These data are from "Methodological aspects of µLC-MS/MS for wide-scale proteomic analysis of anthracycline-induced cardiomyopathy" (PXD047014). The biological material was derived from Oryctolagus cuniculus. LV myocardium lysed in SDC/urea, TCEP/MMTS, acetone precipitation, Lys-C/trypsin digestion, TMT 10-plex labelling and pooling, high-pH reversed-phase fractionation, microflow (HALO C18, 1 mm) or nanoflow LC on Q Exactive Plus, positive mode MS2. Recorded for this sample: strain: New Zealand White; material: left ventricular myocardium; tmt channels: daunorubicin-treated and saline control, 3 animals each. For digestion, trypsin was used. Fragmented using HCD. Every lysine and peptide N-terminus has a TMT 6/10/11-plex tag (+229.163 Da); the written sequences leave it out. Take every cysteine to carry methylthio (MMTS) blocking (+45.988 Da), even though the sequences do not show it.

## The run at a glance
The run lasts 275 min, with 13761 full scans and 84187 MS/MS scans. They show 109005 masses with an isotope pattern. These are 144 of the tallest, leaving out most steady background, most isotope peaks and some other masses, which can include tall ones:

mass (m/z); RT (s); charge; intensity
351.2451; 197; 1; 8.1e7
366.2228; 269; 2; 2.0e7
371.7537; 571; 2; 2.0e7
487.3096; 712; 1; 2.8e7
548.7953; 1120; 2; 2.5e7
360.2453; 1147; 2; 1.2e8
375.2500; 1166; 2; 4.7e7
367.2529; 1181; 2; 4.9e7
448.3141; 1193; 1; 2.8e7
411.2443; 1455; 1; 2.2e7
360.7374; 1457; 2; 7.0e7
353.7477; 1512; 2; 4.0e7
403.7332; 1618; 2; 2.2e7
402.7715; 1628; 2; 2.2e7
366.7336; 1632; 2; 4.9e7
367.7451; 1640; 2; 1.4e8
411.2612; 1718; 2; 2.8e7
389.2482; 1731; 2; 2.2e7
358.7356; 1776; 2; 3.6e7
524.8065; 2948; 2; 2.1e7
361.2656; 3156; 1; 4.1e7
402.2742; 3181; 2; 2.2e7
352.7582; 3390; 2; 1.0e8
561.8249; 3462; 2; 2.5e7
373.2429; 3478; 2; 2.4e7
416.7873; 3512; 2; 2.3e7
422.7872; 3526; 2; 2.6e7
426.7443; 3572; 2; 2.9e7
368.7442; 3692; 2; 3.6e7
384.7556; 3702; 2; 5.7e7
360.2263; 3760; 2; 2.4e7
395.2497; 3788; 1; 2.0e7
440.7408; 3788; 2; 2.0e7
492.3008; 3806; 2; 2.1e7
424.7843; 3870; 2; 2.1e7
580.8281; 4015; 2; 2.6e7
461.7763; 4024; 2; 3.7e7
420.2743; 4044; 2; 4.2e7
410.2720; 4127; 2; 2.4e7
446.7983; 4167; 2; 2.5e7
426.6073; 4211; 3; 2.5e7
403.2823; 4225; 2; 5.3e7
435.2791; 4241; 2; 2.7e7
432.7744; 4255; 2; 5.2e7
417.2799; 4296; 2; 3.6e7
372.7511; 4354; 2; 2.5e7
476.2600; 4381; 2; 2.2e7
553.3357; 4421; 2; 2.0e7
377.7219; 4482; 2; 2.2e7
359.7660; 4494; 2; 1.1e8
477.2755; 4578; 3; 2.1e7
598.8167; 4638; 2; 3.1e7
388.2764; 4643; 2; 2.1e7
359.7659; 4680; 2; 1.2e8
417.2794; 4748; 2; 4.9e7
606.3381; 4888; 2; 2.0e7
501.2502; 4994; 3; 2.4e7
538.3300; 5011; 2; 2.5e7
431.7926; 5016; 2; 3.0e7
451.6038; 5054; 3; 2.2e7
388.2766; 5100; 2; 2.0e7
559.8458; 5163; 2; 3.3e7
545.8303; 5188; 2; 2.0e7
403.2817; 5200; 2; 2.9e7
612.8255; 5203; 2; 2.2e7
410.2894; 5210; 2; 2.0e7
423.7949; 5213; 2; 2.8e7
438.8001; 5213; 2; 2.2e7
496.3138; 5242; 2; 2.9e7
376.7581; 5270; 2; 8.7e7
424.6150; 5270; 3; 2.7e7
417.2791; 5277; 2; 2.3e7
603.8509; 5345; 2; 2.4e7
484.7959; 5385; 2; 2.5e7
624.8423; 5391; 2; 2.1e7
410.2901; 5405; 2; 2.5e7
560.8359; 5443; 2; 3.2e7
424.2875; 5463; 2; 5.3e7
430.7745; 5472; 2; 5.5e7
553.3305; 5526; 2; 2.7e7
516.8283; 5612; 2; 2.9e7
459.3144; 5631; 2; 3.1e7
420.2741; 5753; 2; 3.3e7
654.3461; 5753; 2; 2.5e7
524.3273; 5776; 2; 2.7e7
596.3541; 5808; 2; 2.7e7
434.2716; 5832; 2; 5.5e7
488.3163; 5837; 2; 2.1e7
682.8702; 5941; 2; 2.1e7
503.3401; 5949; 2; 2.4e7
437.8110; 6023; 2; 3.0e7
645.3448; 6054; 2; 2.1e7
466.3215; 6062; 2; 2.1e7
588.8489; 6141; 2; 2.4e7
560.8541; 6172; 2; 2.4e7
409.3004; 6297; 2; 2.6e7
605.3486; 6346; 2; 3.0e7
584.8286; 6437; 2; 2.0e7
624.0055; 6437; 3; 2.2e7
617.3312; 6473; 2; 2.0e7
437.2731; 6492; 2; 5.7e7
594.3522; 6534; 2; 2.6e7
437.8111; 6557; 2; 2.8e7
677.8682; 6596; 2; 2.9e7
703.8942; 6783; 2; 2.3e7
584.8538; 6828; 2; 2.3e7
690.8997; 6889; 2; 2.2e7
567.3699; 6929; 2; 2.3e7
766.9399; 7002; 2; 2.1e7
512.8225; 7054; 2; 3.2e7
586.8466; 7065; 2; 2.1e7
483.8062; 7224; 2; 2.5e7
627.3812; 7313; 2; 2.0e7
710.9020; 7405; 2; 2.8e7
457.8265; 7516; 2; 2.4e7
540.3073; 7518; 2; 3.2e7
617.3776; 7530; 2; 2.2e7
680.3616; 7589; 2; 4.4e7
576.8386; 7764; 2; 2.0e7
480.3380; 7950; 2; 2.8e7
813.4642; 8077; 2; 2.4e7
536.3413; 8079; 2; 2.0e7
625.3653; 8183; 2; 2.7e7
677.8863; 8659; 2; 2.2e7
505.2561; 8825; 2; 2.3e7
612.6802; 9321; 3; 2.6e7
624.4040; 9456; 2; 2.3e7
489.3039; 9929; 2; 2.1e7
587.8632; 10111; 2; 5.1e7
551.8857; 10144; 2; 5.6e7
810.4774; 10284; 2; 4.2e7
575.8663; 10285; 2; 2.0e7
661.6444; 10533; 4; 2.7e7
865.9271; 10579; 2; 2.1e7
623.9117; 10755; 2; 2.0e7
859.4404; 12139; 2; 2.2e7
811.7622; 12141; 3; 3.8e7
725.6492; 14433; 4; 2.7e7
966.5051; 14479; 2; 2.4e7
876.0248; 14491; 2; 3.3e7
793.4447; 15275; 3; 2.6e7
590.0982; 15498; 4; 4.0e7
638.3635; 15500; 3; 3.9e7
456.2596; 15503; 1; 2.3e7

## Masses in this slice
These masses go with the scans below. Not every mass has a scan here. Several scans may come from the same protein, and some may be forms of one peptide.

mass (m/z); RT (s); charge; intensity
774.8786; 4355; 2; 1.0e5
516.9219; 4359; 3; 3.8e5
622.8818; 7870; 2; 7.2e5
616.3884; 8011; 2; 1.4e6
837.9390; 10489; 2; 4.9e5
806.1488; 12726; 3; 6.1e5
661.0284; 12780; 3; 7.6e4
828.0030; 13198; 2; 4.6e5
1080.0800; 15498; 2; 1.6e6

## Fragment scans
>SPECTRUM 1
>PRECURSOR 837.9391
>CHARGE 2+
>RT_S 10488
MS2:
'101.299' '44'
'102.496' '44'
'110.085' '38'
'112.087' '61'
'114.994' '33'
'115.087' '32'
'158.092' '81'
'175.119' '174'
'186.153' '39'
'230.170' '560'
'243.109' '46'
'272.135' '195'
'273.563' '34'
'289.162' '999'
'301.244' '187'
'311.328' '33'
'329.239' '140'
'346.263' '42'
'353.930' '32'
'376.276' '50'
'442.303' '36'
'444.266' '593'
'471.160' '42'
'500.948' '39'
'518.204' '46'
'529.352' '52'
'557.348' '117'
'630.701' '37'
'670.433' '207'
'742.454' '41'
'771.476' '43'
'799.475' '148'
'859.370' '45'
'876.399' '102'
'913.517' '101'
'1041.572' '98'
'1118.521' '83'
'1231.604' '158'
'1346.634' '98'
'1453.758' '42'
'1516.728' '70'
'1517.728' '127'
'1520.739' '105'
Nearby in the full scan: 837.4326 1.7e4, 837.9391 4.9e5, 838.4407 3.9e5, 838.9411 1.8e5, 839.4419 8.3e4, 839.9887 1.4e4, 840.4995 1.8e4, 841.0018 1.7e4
Best hit: VDILENQVMDNR 0.99
From: Glutathione S-transferase (GSTM3, G1T0R9)
Assigned peaks:
112.09  imm R-NH3
158.09  y1-NH3
175.12  y1
230.17  intact tag
243.11  internal NQ
272.14  y2-NH3
289.16  y2
301.24  a1
329.24  b1
444.27  b2
518.20  y4-NH3
529.35  a3
557.35  b3
670.43  b4
771.48  a5
799.48  b5
859.37  y7-NH3
876.40  y7
913.52  b6
1041.57  b7
1118.52  y9
1231.60  y10
1346.63  y11

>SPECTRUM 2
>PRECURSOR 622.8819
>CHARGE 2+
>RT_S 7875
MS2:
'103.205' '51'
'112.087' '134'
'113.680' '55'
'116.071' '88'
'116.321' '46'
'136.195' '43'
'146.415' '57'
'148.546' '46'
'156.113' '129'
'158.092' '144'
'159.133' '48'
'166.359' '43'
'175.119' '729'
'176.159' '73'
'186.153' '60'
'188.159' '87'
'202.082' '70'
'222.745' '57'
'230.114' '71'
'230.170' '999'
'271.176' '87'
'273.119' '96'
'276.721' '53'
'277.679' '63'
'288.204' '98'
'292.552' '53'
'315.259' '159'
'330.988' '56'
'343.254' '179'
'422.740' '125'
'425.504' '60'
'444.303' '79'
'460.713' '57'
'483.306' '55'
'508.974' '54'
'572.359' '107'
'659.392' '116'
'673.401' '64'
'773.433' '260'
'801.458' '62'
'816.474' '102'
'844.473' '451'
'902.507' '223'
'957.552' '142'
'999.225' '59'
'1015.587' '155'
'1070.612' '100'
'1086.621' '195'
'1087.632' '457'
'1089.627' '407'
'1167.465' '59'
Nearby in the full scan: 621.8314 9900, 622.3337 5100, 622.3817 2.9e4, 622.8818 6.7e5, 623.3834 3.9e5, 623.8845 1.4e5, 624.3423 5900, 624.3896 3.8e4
Best hit: LTQSNAILR 0.75; or ITQSNAILR 0.25
From: Glutathione S-transferase (GSTM3, G1T0R9)
Assigned peaks, assuming the first:
112.09  imm R-NH3
158.09  y1-NH3
175.12  y1
230.17  intact tag
271.18  y2-NH3
273.12  internal SNA
288.20  y2
315.26  a1
343.25  b1
444.30  b2
572.36  b3
659.39  b4
673.40  y6
773.43  b5
801.46  y7
816.47  a6
844.47  b6
902.51  y8
957.55  b7

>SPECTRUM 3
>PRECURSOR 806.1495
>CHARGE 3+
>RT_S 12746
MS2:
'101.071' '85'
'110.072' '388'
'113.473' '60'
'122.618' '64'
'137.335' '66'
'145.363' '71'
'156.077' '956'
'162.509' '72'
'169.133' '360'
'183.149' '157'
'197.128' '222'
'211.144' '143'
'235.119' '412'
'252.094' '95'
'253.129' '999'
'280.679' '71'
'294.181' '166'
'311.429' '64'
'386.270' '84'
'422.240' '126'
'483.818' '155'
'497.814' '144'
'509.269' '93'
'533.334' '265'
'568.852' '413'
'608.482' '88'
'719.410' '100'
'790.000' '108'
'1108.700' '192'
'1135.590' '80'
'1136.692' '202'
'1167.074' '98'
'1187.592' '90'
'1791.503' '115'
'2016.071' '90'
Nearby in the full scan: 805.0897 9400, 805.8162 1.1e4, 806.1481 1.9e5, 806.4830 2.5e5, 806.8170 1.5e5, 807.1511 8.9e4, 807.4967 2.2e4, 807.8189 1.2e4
Best hit: unassigned

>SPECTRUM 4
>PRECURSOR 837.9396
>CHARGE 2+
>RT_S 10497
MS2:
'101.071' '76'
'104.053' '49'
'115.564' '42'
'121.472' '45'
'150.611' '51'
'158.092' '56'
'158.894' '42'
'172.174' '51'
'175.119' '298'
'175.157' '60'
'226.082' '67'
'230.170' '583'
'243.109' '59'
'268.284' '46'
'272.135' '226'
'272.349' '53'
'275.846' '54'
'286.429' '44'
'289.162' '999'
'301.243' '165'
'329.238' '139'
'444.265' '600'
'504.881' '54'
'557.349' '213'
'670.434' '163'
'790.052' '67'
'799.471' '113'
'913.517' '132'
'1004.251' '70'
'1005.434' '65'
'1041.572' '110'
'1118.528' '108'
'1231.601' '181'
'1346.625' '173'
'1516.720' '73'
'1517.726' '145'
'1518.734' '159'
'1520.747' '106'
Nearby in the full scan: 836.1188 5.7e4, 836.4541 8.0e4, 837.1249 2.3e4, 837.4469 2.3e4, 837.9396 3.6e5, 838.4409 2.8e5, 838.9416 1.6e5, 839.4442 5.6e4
Same precursor as scan 1 and at about the same time. Recurring here: scan 1's b5, b6, b7, y1, y2, y9, y10 and y11.
Best hit: VDILENQVMDNR 0.99
From: Glutathione S-transferase (GSTM3, G1T0R9)
Assigned peaks:
101.07  imm Q
104.05  imm M
158.09  y1-NH3
175.12  y1
230.17  intact tag
243.11  internal NQ
272.14  y2-NH3
289.16  y2
301.24  a1
329.24  b1
444.27  b2
557.35  b3
670.43  b4
799.47  b5
913.52  b6
1005.43  y8
1041.57  b7
1118.53  y9
1231.60  y10
1346.63  y11

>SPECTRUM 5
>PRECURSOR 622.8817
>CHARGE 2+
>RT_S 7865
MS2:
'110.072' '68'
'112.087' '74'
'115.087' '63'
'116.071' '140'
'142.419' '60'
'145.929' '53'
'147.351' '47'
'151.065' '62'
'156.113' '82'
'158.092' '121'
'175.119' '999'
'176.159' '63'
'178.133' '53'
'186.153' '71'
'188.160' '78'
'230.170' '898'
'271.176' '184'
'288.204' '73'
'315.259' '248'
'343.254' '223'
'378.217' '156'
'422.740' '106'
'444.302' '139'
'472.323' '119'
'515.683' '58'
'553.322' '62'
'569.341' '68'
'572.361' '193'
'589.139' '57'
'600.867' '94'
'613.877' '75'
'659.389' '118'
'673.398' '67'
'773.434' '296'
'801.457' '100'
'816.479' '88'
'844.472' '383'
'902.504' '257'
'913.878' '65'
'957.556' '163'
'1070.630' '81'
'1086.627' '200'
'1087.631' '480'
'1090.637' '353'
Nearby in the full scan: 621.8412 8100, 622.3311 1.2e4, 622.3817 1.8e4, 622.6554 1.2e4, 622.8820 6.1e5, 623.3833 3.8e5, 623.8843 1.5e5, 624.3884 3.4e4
Best hit: LTQSNAILR 0.75; or ITQSNAILR 0.25
From: Glutathione S-transferase (GSTM3, G1T0R9)
Assigned peaks, assuming the first:
112.09  imm R-NH3
158.09  y1-NH3
175.12  y1
230.17  intact tag
271.18  y2-NH3
288.20  y2
315.26  a1
343.25  b1
444.30  b2
472.32  y4
569.34  y5-NH3
572.36  b3
613.88  prec-H2O²⁺
659.39  b4
673.40  y6
773.43  b5
801.46  y7
816.48  a6
844.47  b6
902.50  y8
957.56  b7
1070.63  b8

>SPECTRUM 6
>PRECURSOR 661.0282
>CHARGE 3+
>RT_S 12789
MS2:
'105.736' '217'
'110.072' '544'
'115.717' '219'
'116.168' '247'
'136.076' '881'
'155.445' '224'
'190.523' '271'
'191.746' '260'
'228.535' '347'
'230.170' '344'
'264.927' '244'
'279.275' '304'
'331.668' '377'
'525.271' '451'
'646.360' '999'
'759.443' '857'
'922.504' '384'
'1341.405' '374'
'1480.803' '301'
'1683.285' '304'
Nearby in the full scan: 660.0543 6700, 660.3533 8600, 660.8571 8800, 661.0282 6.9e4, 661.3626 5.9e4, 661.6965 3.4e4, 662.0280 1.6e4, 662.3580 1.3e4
Best hit: TSLDLYANVIHCK 0.90
From: Isocitrate dehydrogenase (NAD(+)) 3 non-catalytic subunit gamma (IDH3G, A0A5F9CYA2)
Assigned peaks:
110.07  imm H
136.08  imm Y
230.17  intact tag
331.67  y3²⁺
525.27  y2
646.36  b4
759.44  b5
922.50  b6

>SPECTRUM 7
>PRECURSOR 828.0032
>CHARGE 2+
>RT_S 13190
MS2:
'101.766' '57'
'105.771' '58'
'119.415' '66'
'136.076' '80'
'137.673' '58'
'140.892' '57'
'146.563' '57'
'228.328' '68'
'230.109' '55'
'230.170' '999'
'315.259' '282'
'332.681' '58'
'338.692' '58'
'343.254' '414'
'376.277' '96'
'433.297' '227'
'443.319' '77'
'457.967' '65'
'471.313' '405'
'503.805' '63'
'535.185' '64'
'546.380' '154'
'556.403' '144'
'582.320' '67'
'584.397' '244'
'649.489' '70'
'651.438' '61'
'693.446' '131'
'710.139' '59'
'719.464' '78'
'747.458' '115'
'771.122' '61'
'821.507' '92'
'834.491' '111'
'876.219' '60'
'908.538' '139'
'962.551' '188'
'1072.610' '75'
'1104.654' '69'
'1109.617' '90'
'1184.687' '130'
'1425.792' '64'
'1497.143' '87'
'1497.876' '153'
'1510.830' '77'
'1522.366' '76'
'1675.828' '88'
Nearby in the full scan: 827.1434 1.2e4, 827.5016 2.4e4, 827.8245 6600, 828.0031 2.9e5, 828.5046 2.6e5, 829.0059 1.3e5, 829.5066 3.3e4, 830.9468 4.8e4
Best hit: LQLYSQFLGK 0.99
From: Glutathione S-transferase (GSTM3, G1T0R9)
Assigned peaks:
136.08  imm Y
230.17  intact tag
315.26  a1
343.25  b1
376.28  y1
433.30  y2
443.32  a2
471.31  b2
546.38  y3
556.40  a3
584.40  b3
693.45  y4
719.46  a4
747.46  b4
821.51  y5
834.49  b5
908.54  y6
962.55  b6
1109.62  b7
1184.69  y8

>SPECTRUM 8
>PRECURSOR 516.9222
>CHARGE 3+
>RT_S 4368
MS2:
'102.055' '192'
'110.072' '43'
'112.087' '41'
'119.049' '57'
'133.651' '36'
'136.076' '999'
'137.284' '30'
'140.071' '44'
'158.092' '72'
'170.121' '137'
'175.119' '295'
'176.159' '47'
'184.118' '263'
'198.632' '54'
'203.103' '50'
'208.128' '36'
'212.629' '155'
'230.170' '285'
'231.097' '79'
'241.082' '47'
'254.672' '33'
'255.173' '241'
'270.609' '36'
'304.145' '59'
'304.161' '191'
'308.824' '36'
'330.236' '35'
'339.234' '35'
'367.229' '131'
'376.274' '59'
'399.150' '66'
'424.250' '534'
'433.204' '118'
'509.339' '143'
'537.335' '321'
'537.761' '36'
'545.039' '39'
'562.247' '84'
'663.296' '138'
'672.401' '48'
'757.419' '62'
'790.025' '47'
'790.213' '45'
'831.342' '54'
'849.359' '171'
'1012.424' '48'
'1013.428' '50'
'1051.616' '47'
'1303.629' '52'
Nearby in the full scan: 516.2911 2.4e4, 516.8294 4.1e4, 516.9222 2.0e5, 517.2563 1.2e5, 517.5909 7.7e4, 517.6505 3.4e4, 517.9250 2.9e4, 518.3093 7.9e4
Best hit: HGLYGETEEER 0.99
From: Glutathione S-transferase (GSTM3, G1T0R9)
Assigned peaks:
102.06  imm E
110.07  imm H
112.09  imm R-NH3
136.08  imm Y
158.09  y1-NH3
175.12  y1
184.12  b1²⁺
203.10  internal ET-CO
212.63  b2²⁺
230.17  intact tag
231.10  internal ET
304.16  y2
339.23  a1
367.23  b1
424.25  b2
433.20  y3
509.34  a3
537.34  b3
562.25  y4
663.30  y5
757.42  b5
831.34  y7-H2O
849.36  y7
1012.42  y8
1013.43  y8 13C

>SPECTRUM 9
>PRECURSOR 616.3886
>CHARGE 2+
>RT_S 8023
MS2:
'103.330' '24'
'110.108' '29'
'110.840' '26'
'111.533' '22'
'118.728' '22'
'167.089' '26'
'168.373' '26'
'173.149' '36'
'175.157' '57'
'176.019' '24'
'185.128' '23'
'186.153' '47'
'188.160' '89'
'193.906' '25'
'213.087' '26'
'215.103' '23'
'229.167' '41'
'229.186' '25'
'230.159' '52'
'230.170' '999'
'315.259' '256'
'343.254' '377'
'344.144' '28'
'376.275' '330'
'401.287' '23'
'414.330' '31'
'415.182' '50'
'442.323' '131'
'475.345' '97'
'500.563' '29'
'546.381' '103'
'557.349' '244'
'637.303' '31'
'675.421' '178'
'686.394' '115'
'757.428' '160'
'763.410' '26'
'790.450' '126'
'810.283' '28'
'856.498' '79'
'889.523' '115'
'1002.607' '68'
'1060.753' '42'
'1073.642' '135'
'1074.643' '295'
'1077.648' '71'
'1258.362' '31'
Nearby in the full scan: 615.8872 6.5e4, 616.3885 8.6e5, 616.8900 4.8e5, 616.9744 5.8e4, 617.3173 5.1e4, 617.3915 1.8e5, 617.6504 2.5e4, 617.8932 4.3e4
Best hit: VEVEAVK 0.85; or something else 0.15
From: SRC kinase signaling inhibitor 1 (SRCIN1, A0A5F9DRF9)
Assigned peaks:
230.17  intact tag
376.28  y1
475.35  y2
546.38  y3
557.35  b3
675.42  y4
686.39  b4
757.43  b5
856.50  b6

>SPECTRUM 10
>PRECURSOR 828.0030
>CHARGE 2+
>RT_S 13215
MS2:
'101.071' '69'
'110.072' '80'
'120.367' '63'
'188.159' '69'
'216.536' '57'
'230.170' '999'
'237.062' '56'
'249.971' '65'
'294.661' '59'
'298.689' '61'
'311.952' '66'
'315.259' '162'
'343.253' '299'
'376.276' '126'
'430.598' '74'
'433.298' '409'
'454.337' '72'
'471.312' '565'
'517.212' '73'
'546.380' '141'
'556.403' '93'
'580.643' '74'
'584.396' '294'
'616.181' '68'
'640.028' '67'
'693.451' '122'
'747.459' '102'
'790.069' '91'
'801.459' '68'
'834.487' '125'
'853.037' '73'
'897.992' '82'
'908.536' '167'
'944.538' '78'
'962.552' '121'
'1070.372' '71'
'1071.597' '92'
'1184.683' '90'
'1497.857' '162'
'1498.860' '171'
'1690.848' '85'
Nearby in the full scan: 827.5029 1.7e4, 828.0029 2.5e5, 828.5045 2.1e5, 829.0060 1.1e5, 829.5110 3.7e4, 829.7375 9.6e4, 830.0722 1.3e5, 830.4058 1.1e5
Same precursor as scan 7 and at about the same time. The peaks in common include scan 7's b5, b6, y1, y2, y3, y4, y6 and y8.
Best hit: LQLYSQFLGK 0.99
From: Glutathione S-transferase (GSTM3, G1T0R9)
Assigned peaks:
101.07  imm Q
230.17  intact tag
315.26  a1
343.25  b1
376.28  y1
433.30  y2
471.31  b2
546.38  y3
556.40  a3
584.40  b3
693.45  y4
747.46  b4
834.49  b5
908.54  y6
944.54  b6-H2O
962.55  b6
1071.60  y7
1184.68  y8

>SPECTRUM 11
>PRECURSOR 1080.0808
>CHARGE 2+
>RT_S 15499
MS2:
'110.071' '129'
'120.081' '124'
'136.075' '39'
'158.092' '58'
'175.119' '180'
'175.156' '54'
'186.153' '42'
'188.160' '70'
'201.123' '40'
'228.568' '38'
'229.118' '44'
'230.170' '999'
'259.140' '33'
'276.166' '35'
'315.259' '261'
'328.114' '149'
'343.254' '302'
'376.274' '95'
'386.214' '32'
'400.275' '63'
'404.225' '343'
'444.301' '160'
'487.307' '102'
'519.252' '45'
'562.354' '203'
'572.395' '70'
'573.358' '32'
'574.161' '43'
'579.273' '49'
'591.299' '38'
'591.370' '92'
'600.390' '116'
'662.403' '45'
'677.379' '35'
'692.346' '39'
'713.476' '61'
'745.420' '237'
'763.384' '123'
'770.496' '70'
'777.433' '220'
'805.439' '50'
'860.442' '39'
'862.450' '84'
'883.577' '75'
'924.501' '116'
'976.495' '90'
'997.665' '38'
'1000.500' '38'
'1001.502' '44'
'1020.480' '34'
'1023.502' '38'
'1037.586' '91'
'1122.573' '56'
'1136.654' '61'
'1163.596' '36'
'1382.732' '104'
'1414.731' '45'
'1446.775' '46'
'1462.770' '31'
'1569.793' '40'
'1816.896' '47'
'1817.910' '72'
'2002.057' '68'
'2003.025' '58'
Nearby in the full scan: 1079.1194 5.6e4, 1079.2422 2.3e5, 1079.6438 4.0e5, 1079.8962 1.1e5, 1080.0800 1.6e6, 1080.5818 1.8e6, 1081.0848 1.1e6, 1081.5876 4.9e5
Best hit: ITFADFLVYDILDQTR 0.99
From: Glutathione S-transferase (GSTM3, G1T0R9)
Assigned peaks:
120.08  imm F
136.08  imm Y
158.09  y1-NH3
175.12  y1
201.12  internal DI-CO
229.12  internal DI
230.17  intact tag
259.14  y2-NH3
276.17  y2
315.26  a1
343.25  b1
386.21  y3-H2O
404.23  y3
444.30  b2
519.25  y4
573.36  b3-H2O
591.37  b3
662.40  b4
745.42  y6
777.43  b5
860.44  y7
924.50  b6
1023.50  y8
1037.59  b7
1122.57  y9
1136.65  b8
1382.73  y11
1414.73  b10
1816.90  y15
1817.91  y15 13C

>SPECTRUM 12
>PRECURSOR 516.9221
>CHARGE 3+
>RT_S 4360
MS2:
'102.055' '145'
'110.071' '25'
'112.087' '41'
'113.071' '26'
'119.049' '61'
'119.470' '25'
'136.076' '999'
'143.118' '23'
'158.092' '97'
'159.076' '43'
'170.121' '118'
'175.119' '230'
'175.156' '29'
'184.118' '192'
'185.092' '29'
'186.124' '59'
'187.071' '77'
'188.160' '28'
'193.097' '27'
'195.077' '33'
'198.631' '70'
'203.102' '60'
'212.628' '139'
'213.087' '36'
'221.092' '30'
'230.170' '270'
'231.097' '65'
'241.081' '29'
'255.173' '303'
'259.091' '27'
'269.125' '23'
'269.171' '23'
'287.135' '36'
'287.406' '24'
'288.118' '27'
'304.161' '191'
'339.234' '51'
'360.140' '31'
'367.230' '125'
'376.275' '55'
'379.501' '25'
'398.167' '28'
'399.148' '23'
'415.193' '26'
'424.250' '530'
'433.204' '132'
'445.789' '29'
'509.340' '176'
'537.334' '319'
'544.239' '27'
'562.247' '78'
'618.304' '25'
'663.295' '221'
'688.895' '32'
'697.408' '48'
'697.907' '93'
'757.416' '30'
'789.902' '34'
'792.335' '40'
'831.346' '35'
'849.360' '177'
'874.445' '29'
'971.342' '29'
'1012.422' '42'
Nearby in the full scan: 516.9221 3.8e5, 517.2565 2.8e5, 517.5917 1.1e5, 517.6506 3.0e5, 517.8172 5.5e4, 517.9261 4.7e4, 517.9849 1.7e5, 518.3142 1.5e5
The same precursor as scan 8 and at about the same time. Shared peaks include that scan's b5, y1, y2, y3, y4, y5, y7 and y8.
Best hit: HGLYGETEEER 0.99
From: Glutathione S-transferase (GSTM3, G1T0R9)
Assigned peaks:
102.06  imm E
110.07  imm H
112.09  imm R-NH3
136.08  imm Y
158.09  y1-NH3
159.08  internal GE-CO
175.12  y1
184.12  b1²⁺
187.07  internal GE
193.10  internal YG-CO
203.10  internal ET-CO
212.63  b2²⁺
213.09  internal ET-H2O
221.09  internal YG
230.17  intact tag
231.10  internal ET
241.08  internal EE-H2O
259.09  internal EE
269.17  b3²⁺
287.14  y2-NH3
288.12  internal GET
304.16  y2
339.23  a1
360.14  internal ETE
367.23  b1
415.19  y3-H2O
424.25  b2
433.20  y3
509.34  a3
537.33  b3
544.24  y4-H2O
562.25  y4
663.30  y5
757.42  b5
792.34  y6
831.35  y7-H2O
849.36  y7
1012.42  y8

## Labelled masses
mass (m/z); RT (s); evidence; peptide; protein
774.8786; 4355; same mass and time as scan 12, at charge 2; HGLYGETEEER; GSTM3
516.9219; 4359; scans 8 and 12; HGLYGETEEER; GSTM3
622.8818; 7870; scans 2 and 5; LTQSNAILR (I or L uncertain); GSTM3
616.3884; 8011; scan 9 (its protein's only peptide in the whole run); VEVEAVK; SRCIN1 (rests on one peptide)
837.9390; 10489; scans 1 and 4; VDILENQVMDNR; GSTM3
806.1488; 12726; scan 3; not assigned; -
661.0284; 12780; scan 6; TSLDLYANVIHCK; IDH3G
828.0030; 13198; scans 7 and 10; LQLYSQFLGK; GSTM3
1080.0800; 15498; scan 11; ITFADFLVYDILDQTR; GSTM3

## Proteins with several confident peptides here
- Scans 1, 2, 4, 5, 7, 8, 10, 11 and 12: 5 peptides of Glutathione S-transferase (GSTM3, G1T0R9). These scans cover residues 70-78, 84-94, 97-108, 135-144 and 153-168 of its 218 residues.